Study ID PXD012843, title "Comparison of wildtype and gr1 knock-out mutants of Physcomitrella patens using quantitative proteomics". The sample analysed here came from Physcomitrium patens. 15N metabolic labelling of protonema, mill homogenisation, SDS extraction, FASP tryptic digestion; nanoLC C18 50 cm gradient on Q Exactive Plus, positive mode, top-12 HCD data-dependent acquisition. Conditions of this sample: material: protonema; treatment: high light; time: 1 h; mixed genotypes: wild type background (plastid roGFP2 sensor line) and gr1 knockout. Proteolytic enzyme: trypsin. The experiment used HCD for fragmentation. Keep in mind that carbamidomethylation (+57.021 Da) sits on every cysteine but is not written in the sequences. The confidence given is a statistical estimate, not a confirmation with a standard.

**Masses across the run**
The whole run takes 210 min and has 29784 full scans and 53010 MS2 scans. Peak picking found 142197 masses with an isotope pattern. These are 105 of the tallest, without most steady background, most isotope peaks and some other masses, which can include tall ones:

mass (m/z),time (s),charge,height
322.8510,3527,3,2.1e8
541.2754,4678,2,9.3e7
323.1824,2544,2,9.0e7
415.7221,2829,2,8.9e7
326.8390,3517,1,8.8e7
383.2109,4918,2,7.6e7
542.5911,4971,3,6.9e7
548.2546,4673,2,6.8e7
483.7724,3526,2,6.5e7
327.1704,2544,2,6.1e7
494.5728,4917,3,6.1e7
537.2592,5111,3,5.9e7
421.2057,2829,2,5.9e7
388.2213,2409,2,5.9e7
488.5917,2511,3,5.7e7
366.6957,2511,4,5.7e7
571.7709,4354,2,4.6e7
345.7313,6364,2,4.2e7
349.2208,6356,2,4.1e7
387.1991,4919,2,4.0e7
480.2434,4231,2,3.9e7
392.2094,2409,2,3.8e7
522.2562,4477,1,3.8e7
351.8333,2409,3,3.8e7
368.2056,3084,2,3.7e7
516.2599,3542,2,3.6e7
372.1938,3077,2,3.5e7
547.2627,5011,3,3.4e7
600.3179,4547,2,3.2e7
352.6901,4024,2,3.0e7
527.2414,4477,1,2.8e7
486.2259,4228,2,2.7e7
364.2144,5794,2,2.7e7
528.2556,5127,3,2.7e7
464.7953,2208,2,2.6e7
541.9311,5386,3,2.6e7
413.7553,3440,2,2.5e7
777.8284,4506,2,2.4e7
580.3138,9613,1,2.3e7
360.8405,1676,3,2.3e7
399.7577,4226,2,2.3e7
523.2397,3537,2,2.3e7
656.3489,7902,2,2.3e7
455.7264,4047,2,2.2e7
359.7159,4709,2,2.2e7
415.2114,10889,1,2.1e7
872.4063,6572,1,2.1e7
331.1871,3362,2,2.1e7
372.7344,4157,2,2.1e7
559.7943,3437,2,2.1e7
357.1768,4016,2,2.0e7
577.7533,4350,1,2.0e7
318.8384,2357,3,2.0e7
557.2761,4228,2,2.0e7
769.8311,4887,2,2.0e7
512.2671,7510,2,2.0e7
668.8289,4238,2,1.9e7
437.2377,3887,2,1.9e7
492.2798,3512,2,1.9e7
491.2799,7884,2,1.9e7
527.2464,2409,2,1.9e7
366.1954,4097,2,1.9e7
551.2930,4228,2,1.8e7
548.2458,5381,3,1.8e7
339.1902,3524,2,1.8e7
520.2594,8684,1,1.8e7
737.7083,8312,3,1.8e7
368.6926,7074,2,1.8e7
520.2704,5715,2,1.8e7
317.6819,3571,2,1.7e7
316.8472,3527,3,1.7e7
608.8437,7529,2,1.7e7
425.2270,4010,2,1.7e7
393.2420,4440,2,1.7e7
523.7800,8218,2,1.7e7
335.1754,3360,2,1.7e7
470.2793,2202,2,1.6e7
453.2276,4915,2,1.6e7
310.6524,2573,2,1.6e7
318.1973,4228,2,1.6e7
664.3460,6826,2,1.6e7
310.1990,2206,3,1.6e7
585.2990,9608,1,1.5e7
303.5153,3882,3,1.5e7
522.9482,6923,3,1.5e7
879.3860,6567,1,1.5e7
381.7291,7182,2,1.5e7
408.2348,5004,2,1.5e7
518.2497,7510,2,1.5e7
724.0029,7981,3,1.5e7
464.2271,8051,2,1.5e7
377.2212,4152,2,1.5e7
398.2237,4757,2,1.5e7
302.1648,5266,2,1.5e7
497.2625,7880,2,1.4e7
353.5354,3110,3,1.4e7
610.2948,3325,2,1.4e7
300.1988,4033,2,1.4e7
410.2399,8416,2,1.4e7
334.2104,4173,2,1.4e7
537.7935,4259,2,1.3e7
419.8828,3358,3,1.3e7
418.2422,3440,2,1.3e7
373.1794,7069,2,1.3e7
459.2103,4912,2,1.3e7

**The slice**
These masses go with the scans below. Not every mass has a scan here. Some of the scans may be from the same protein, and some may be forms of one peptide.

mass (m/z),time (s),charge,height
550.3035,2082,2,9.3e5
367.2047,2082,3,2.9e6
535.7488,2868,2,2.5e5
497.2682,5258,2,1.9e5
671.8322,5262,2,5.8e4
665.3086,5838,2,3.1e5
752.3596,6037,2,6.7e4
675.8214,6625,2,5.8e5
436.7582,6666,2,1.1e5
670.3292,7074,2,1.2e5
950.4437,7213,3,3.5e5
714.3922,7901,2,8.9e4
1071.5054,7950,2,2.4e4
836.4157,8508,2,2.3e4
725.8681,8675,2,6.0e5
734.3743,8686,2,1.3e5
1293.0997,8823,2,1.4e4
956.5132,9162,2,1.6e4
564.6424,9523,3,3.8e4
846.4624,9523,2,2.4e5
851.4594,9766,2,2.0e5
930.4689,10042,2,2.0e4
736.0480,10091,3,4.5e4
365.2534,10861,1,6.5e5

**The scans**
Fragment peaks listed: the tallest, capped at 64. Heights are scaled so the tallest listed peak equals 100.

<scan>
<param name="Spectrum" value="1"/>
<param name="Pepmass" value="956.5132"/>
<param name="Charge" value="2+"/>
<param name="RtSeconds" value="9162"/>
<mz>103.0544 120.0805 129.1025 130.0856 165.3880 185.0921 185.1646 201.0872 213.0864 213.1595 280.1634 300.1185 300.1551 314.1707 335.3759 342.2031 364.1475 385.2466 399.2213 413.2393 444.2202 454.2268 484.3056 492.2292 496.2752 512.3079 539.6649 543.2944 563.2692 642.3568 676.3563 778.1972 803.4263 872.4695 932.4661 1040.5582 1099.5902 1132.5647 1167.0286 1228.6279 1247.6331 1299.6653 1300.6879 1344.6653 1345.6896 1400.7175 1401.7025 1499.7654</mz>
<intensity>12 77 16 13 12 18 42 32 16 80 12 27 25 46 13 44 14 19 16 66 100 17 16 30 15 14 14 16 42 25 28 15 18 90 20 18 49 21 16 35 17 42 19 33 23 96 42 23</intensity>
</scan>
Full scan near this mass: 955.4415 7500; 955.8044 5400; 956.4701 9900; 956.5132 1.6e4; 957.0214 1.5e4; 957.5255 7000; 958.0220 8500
Assigned peaks:
ion	m/z
y1-H2O	129.10
y1-NH3	130.09
a2	185.16
internal-EA	201.09
b2	213.16
internal-EAV	300.16
internal-LEA	314.17
b3	342.20
a4	385.25
b4	413.24
internal-ENLP	454.23
y4	492.23
b5	512.31
y5	563.27
y6	676.36
y8	872.47
b10	1040.56
y10	1099.59
y11	1228.63
y12	1299.67
y13	1400.72
y14	1499.77
Interpretation: VLEAVTAENLPVLATDEK, highly likely
Protein: TPM domain-containing protein (LOC112288519, A0A2K1JVC8)

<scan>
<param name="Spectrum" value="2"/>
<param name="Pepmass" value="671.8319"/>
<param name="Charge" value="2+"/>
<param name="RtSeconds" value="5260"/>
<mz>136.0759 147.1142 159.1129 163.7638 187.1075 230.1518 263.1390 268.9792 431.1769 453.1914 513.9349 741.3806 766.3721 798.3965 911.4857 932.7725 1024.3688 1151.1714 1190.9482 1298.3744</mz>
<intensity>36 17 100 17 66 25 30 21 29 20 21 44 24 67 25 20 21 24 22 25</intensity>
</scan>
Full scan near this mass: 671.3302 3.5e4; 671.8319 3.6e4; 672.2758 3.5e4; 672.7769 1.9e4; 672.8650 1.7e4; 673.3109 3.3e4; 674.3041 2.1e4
Assigned peaks:
ion	m/z
y1	147.11
a2	159.11
b2	187.11
b4	431.18
y7	741.38
y8	798.40
y9	911.49
Interpretation: SVEDLGPPEEAAK with an M+1 precursor, highly likely
Protein: PsbP C-terminal domain-containing protein (LOC112277399, A0A2K1IE39)

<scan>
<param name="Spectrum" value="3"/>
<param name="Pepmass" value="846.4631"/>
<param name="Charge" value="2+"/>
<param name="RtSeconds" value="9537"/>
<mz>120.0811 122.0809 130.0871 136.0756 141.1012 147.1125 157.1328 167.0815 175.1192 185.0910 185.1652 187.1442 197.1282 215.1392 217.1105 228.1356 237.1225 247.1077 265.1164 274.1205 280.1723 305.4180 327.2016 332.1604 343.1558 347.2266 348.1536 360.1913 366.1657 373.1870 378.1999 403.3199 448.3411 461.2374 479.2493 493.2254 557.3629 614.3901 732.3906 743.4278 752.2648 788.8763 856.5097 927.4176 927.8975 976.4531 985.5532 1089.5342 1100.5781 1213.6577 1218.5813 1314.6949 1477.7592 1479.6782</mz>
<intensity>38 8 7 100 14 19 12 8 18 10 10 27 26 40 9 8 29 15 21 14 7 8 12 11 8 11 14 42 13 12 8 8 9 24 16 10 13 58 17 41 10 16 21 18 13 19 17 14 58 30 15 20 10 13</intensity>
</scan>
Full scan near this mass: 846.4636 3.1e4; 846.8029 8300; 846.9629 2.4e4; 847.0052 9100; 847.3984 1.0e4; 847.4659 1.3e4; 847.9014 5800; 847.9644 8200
Assigned peaks:
ion	m/z
y1-NH3	130.09
imm Y	136.08
y1	147.11
a2	187.14
b2-H2O	197.13
b2	215.14
internal-TY-CO	237.12
internal-TY-H2O	247.11
internal-TY	265.12
y3	347.23
internal-TYT-H2O	348.15
b3-H2O	360.19
internal-TYT	366.17
b3	378.20
b4-H2O	461.24
b4	479.25
internal-YTLD	493.23
y5	557.36
y6	614.39
y7	743.43
y8	856.51
y9	985.55
y10	1100.58
y11	1213.66
y12	1314.69
y13	1477.76
Interpretation: LTYTLDEIEGPLTVK, almost certain
Protein: a variant or close relative of 33 kDa subunit of oxygen evolving system of photosystem II (PHYPA_006634, A9SA96)

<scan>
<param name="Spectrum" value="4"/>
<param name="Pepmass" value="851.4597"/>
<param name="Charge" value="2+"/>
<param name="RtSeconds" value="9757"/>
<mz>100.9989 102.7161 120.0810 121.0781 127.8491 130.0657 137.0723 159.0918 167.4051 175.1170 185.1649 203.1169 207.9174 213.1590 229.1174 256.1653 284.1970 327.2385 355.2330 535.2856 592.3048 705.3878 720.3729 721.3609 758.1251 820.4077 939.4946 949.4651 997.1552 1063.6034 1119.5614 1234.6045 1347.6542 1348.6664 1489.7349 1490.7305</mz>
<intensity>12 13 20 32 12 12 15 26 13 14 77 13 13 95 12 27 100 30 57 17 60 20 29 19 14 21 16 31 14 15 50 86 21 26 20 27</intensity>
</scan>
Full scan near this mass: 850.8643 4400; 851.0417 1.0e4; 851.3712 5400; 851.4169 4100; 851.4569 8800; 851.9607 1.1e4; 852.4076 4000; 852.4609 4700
Assigned peaks:
ion	m/z
imm F	120.08
a2	185.16
b2	213.16
internal-ID	229.12
internal-AAI	256.17
b3	284.20
a4	327.24
b4	355.23
y5	535.29
y6	592.30
y7	705.39
y8	820.41
y9	949.47
y11	1119.56
y12	1234.60
y13	1347.65
y13 isotope	1348.67
y15	1489.73
y15 isotope	1490.73
Interpretation: LVAAIDGLEDIGGPSFK, almost certain
Protein: TPM domain-containing protein (LOC112288519, A0A2K1JVC8)

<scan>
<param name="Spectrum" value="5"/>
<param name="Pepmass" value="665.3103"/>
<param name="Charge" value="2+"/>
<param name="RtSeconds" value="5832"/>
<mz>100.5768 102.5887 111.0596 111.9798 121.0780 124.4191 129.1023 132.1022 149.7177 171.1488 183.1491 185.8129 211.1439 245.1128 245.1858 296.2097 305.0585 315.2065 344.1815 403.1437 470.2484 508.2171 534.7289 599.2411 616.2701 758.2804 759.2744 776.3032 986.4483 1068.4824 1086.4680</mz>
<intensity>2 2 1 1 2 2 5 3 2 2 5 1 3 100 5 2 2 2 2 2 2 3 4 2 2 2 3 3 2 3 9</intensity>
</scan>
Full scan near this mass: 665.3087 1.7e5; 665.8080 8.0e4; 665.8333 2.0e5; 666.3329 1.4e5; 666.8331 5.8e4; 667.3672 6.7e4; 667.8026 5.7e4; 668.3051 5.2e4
Assigned peaks:
ion	m/z
internal-PI-CO	183.15
internal-PI	211.14
y2	245.11
y3	344.18
internal-NQC	403.14
b7-NH3	599.24
b7	616.27
b8-H2O	758.28
b8-NH3	759.27
b8	776.30
b10	986.45
b11-NH3	1068.48
Interpretation: GSGTANQCPIVPE, highly likely
Protein: 33 kDa subunit of oxygen evolving system of photosystem II (PHYPA_006634, A9SA96)

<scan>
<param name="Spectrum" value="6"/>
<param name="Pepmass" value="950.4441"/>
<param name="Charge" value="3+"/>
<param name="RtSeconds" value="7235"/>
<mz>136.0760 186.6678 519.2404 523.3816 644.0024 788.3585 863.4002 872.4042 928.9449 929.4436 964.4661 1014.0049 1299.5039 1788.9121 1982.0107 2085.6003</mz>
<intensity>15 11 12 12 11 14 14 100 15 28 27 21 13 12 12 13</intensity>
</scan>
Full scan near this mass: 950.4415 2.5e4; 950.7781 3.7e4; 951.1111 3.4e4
Assigned peaks:
ion	m/z
imm Y	136.08
y4	519.24
y15++	788.36
y17-H2O++	863.40
y17++	872.40
y18++	928.94
y18++ isotope	929.44
y19++	964.47
y20++	1014.00
Interpretation: GGSTGYDNAVALPAGGAGDEEELAKENEK, about even
Protein: 33 kDa subunit of oxygen evolving system of photosystem II (PHYPA_006634, A9SA96), if the peptide is right

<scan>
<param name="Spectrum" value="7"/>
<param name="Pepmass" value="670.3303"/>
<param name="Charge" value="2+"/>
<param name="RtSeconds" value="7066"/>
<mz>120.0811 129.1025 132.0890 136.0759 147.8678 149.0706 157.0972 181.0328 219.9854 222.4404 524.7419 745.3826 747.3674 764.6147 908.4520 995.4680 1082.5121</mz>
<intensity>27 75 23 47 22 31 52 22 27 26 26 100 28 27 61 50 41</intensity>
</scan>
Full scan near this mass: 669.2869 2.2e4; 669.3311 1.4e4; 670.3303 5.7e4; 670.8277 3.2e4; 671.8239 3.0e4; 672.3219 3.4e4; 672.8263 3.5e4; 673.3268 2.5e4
Assigned peaks:
ion	m/z
a2	129.10
imm Y	136.08
b2	157.10
y7	745.38
y8	908.45
y9	995.47
y10	1082.51
Interpretation: GVTSSYGDDLLGR, highly likely
Protein: Cytochrome P450 (LOC112279045, A9RQU3)

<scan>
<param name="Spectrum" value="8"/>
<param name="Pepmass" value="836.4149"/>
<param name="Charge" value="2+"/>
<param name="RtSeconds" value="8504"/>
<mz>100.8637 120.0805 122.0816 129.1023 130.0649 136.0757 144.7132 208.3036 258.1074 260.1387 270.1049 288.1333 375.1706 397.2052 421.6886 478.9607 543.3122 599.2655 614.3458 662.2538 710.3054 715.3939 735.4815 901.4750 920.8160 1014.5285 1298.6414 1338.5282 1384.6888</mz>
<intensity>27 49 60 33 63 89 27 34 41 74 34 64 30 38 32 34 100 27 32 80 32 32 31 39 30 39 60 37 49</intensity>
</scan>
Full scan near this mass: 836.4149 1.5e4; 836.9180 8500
Assigned peaks:
ion	m/z
y1-H2O	129.10
a2	260.14
b2	288.13
b3	375.17
internal-PDAL	397.21
y5	543.31
y6	614.35
y7	715.39
y9	901.48
y10	1014.53
y14	1384.69
Interpretation: TWSPDALDATAPGLEK, highly likely
Protein: Xylulose kinase (LOC112290103, A0A7I4AKE4)

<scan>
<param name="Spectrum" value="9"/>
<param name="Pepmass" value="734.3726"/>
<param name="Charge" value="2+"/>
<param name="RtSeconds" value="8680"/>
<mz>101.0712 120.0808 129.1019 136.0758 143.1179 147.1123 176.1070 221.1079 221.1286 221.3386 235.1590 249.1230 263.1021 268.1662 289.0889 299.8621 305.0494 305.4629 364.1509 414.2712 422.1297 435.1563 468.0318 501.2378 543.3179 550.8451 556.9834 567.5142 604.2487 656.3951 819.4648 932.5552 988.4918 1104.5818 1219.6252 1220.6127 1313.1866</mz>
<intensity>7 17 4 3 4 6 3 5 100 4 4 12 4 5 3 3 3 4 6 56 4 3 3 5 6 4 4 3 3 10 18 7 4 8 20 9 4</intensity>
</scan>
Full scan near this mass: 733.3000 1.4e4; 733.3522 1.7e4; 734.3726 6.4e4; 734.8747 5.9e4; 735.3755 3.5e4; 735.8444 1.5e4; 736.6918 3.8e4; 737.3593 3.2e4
Assigned peaks:
ion	m/z
imm F	120.08
y1-H2O	129.10
imm Y	136.08
y1	147.11
a2	221.13
b2	249.12
internal-FD	263.10
internal-PGI	268.17
b3	364.15
y4	414.27
y5	543.32
y6	656.40
y7	819.46
y8	932.56
y10	1104.58
y11	1219.63
Interpretation: TFDGDLYLEPGIK, almost certain
Protein: ABC transporter domain-containing protein (LOC112278821, A0A2K1L300)

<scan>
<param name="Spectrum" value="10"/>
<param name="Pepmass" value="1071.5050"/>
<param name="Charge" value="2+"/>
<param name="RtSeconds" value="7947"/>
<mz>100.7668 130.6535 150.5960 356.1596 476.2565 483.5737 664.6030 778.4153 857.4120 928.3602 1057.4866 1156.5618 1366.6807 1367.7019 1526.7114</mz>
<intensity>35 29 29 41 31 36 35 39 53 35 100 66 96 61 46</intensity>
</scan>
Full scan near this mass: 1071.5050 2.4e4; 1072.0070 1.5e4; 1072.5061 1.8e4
Assigned peaks:
ion	m/z
b5-H2O	356.16
y8	857.41
y10	1057.49
b12	1156.56
y13	1366.68
y14	1526.71
Interpretation: GSGTANQCPIVAEGSGQFSFK, highly likely
Protein: a variant or close relative of 33 kDa subunit of oxygen evolving system of photosystem II (PHYPA_006634, A9SA96)

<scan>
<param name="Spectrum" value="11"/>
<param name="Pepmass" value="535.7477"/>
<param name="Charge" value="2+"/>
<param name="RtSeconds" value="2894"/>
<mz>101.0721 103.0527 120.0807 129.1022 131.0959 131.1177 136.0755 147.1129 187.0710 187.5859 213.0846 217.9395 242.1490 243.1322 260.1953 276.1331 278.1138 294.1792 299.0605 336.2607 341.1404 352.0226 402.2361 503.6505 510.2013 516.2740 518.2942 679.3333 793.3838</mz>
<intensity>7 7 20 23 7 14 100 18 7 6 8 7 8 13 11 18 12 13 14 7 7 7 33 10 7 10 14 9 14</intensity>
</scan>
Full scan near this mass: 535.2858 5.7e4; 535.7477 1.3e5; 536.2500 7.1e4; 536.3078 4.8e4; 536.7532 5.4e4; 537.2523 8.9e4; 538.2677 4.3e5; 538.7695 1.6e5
Assigned peaks:
ion	m/z
y1-H2O	129.10
imm Y	136.08
y1	147.11
b3	278.11
y4	402.24
y5	516.27
y6	679.33
y7	793.38
Interpretation: GGYNYNPGTK, almost certain
Protein: Uncharacterized protein (LOC112293464, A9U0G9)

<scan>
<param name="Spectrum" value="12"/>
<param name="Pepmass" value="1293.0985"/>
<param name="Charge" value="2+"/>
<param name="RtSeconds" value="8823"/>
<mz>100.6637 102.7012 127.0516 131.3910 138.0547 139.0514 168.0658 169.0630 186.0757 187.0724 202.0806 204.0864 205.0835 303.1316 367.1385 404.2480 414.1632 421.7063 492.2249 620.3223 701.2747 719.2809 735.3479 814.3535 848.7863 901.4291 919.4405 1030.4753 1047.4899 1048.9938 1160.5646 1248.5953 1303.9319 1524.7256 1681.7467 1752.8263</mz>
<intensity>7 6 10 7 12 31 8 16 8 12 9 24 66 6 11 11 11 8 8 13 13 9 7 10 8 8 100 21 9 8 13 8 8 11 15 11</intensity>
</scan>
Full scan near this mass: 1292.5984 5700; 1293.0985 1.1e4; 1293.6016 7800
Assigned peaks:
ion	m/z
internal-GE	187.07
b2	202.08
b3	303.13
y4	404.25
b4-H2O	414.16
y6	620.32
b7-H2O	701.27
b7	719.28
y7	735.35
b8-H2O	814.35
y9-H2O	901.43
y9	919.44
y10-NH3	1030.48
y10	1047.49
y11	1160.56
y17	1752.83
Interpretation: SNTETGEIAGTFESIQPSDTDLGSK with an M+1 precursor, highly likely
Protein: 33 kDa subunit of oxygen evolving system of photosystem II (PHYPA_006634, A9SA96)

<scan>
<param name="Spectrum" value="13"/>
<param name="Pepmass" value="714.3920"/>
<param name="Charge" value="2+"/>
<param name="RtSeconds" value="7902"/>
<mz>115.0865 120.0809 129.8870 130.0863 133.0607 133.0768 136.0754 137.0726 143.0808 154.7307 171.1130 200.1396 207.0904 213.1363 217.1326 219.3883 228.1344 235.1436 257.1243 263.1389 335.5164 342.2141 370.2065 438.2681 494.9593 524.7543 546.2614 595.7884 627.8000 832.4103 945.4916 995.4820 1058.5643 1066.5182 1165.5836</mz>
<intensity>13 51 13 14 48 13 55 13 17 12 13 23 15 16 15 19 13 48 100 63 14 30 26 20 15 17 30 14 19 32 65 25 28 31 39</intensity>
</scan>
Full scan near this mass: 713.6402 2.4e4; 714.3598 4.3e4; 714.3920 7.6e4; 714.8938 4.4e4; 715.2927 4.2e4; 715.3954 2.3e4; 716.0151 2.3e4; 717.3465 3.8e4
Assigned peaks:
ion	m/z
a2	115.09
y1-NH3	130.09
b2	143.08
b3	257.12
a4	342.21
b4	370.21
y7	832.41
y8	945.49
y9	1058.56
b10-NH3	1066.52
b11-NH3	1165.58
Interpretation: AANLLLDENEVVK, highly likely
Protein: non-specific serine/threonine protein kinase (LOC112290178, A0A2K1L8V1)

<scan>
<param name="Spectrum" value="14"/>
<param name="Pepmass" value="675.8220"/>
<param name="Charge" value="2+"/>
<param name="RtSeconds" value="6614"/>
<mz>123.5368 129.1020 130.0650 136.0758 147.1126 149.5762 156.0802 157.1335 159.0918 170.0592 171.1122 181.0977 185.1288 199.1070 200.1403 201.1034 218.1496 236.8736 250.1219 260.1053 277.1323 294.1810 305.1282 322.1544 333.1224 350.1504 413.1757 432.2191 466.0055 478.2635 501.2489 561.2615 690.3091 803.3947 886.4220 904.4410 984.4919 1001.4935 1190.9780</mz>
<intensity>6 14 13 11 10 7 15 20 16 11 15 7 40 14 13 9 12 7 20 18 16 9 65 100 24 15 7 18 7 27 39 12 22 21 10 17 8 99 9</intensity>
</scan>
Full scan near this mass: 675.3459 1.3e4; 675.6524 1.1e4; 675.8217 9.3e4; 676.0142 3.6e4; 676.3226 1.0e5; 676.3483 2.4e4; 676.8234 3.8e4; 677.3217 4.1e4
Assigned peaks:
ion	m/z
y1-H2O	129.10
imm Y	136.08
y1	147.11
imm W	159.09
internal-PT-CO	171.11
internal-PT-H2O	181.10
internal-PT	199.11
a2	322.15
b2	350.15
y4	432.22
y9++	501.25
y5	561.26
y6	690.31
y7	803.39
y8-H2O	886.42
y8	904.44
y9	1001.49
Interpretation: WYPTLEEGNNK, almost certain
Protein: TPM domain-containing protein (LOC112288519, A0A2K1JVC8)

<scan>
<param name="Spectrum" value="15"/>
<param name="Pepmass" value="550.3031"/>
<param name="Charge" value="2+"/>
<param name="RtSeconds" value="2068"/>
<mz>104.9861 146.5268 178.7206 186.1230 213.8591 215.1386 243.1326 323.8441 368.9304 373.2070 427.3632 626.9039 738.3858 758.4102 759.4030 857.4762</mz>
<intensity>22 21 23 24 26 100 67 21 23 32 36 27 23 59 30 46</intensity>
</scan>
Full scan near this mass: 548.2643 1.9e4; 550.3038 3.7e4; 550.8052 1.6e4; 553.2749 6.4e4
Assigned peaks:
ion	m/z
internal-GK	186.12
a2	215.14
b2	243.13
y3	373.21
y7	758.41
y8	857.48
Interpretation: ELVAEGKPEK, highly likely
Protein: 33 kDa subunit of oxygen evolving system of photosystem II (PHYPA_006634, A9SA96)

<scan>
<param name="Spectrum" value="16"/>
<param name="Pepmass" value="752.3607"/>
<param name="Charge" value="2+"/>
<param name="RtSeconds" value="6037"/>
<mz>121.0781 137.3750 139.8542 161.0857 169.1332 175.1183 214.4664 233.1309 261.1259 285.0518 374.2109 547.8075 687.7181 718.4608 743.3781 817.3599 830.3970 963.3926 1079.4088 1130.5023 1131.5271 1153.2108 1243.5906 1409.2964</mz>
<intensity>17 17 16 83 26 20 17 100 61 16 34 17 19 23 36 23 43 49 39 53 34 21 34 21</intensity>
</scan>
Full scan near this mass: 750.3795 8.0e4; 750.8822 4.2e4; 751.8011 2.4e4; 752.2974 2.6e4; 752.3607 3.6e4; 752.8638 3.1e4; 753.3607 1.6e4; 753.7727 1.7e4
Assigned peaks:
ion	m/z
y1	175.12
a2	233.13
b2	261.13
b3	374.21
y8	830.40
y11	1130.50
y12	1243.59
Interpretation: M(ox)ILGQDSPDGGELR, highly likely
Protein: ABC transporter domain-containing protein (LOC112278821, A0A2K1L300)

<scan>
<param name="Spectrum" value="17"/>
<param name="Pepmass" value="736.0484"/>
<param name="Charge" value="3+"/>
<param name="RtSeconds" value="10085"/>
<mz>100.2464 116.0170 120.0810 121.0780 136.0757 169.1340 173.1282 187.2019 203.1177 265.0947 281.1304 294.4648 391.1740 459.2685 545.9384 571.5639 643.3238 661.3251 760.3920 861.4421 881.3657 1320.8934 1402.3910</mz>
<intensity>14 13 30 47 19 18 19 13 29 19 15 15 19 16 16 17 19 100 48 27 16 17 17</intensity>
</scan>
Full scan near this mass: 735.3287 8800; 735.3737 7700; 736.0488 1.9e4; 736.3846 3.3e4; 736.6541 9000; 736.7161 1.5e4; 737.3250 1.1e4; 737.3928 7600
Assigned peaks:
ion	m/z
imm Y	136.08
y4	459.27
y6-H2O	643.32
y6	661.33
y7	760.39
y8	861.44
Interpretation: LTYTLDEIEGPLTVSN(deam)GNLR, about even
Protein: 33 kDa subunit of oxygen evolving system of photosystem II (PHYPA_006634, A9SA96), if the peptide is right

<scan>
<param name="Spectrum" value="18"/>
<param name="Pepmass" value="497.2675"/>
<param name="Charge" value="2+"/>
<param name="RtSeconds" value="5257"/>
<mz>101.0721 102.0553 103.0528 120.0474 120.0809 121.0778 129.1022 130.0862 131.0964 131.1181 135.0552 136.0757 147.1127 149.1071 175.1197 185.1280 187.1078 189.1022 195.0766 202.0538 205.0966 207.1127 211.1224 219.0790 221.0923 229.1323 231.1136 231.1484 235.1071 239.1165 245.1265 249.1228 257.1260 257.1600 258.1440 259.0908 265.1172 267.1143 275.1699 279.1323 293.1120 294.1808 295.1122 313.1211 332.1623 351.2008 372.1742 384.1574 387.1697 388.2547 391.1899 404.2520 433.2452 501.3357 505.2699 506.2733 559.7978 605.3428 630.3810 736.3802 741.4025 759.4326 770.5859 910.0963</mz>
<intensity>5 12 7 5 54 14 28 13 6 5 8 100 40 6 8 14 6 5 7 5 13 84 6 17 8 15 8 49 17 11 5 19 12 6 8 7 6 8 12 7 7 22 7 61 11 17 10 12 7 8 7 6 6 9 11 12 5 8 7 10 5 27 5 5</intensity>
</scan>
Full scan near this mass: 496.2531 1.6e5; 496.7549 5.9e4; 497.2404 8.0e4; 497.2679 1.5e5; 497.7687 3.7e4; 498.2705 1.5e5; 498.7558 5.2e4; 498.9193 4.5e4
Assigned peaks:
ion	m/z
imm Q	101.07
imm E	102.06
y1-H2O	129.10
y1-NH3	130.09
imm Y	136.08
y1	147.11
a2	207.11
b2	235.11
y2-H2O	257.16
y2-NH3	258.14
y2	275.17
internal-EEL	372.17
y3	388.25
y4	501.34
y5	630.38
Interpretation: AYEELLQK, almost certain
Protein: ABC transporter domain-containing protein (LOC112278821, A0A2K1L300)

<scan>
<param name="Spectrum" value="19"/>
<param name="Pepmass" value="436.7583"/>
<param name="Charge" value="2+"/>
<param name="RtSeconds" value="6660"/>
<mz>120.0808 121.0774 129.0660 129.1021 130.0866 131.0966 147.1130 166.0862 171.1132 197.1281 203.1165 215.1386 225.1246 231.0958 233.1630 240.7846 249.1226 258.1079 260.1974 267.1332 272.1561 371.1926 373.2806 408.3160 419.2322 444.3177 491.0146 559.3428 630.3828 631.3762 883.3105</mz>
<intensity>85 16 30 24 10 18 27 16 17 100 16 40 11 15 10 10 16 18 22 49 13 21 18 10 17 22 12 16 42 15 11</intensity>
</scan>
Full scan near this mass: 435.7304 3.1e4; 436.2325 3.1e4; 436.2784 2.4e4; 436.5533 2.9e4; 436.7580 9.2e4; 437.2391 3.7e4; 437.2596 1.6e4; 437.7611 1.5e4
Assigned peaks:
ion	m/z
y1-H2O	129.10
y1-NH3	130.09
y1	147.11
a2	215.14
b2-H2O	225.12
internal-ADA	258.11
y2	260.20
internal-IADA	371.19
y3	373.28
y4	444.32
y5	559.34
y6	630.38
Interpretation: EIADALLK, highly likely

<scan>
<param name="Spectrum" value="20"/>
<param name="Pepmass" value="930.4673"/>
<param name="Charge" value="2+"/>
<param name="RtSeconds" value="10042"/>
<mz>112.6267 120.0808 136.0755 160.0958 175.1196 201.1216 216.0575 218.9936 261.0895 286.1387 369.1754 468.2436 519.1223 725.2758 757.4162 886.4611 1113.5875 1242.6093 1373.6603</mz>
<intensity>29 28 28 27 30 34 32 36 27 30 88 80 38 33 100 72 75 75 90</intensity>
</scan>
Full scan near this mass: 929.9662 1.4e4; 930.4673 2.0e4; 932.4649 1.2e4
Assigned peaks:
ion	m/z
y1	175.12
internal-TV	201.12
internal-ME	261.09
b3	286.14
b4-H2O	369.18
b5-H2O	468.24
y7	757.42
y8	886.46
y10	1113.59
y12	1373.66
Interpretation: DGLTVMENIEPALAETR with an M+1 precursor, highly likely
Protein: ABC transporter domain-containing protein (LOC112278821, A0A2K1L300)

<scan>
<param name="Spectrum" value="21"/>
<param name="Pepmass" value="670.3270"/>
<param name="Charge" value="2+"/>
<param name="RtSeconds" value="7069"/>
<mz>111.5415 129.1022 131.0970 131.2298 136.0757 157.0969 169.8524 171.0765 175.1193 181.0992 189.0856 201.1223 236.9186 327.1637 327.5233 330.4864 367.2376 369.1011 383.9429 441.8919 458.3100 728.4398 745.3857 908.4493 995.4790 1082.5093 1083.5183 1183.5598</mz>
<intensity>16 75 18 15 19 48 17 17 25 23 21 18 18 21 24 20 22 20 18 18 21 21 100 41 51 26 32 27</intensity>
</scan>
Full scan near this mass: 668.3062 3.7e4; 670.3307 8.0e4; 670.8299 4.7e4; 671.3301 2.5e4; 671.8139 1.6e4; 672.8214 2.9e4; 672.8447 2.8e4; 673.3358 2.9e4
Same precursor as scan 7 and at about the same time. Recurring here: scan 7's b2, y7, y8, y9 and y10.
Assigned peaks:
ion	m/z
a2	129.10
imm Y	136.08
b2	157.10
internal-TS-H2O	171.08
y1	175.12
internal-TS	189.09
internal-VT	201.12
b4-H2O	327.16
y4	458.31
y7	745.39
y8	908.45
y9	995.48
y10	1082.51
y10 isotope	1083.52
y11	1183.56
Interpretation: GVTSSYGDDLLGR, almost certain
Protein: Cytochrome P450 (LOC112279045, A9RQU3)

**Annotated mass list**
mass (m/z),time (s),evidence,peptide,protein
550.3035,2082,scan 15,ELVAEGKPEK,33 kDa subunit of oxygen evolving system of photosystem II (A9SA96)
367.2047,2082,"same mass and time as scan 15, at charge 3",ELVAEGKPEK,33 kDa subunit of oxygen evolving system of photosystem II (A9SA96)
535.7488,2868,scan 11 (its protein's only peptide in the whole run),GGYNYNPGTK,Uncharacterized protein (A9U0G9) (rests on one peptide)
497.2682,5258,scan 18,AYEELLQK,ABC transporter domain-containing protein (A0A2K1L300)
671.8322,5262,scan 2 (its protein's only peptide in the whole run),SVEDLGPPEEAAK with an M+1 precursor,PsbP C-terminal domain-containing protein (A0A2K1IE39) (rests on one peptide)
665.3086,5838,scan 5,GSGTANQCPIVPE,33 kDa subunit of oxygen evolving system of photosystem II (A9SA96)
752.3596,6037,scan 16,M(ox)ILGQDSPDGGELR,ABC transporter domain-containing protein (A0A2K1L300)
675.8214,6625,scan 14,WYPTLEEGNNK,TPM domain-containing protein (A0A2K1JVC8)
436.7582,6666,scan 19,EIADALLK,-
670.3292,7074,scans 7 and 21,GVTSSYGDDLLGR,Cytochrome P450 (A9RQU3)
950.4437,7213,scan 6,GGSTGYDNAVALPAGGAGDEEELAKENEK (uncertain),"33 kDa subunit of oxygen evolving system of photosystem II (A9SA96), if the peptide is right"
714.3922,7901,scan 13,AANLLLDENEVVK,non-specific serine/threonine protein kinase (A0A2K1L8V1)
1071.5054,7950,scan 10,GSGTANQCPIVAEGSGQFSFK,a variant or close relative of 33 kDa subunit of oxygen evolving system of photosystem II (A9SA96)
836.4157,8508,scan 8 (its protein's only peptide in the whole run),TWSPDALDATAPGLEK,Xylulose kinase (A0A7I4AKE4) (rests on one peptide)
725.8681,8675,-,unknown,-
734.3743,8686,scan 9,TFDGDLYLEPGIK,ABC transporter domain-containing protein (A0A2K1L300)
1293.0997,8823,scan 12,SNTETGEIAGTFESIQPSDTDLGSK with an M+1 precursor,33 kDa subunit of oxygen evolving system of photosystem II (A9SA96)
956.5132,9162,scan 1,VLEAVTAENLPVLATDEK,TPM domain-containing protein (A0A2K1JVC8)
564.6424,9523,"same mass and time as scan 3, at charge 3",LTYTLDEIEGPLTVK,a variant or close relative of 33 kDa subunit of oxygen evolving system of photosystem II (A9SA96)
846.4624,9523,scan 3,LTYTLDEIEGPLTVK,a variant or close relative of 33 kDa subunit of oxygen evolving system of photosystem II (A9SA96)
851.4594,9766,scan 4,LVAAIDGLEDIGGPSFK,TPM domain-containing protein (A0A2K1JVC8)
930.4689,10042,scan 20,DGLTVMENIEPALAETR with an M+1 precursor,ABC transporter domain-containing protein (A0A2K1L300)
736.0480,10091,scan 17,LTYTLDEIEGPLTVSN(deam)GNLR (uncertain),"33 kDa subunit of oxygen evolving system of photosystem II (A9SA96), if the peptide is right"
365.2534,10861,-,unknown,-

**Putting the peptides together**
- Scans 1, 4 and 14: 3 peptides of TPM domain-containing protein (LOC112288519, A0A2K1JVC8). These scans cover residues 170-180, 208-225 and 237-253 of its 300 residues.
- Scans 3, 5, 10, 12 and 15: 5 peptides of 33 kDa subunit of oxygen evolving system of photosystem II (PHYPA_006634, A9SA96) or of its close relatives. Scans 6 and 17 may belong here too.
- Scans 9, 16, 18 and 20: 4 peptides of ABC transporter domain-containing protein (LOC112278821, A0A2K1L300). These scans cover residues 165-177, 189-205, 400-407 and 477-490 of its 661 residues.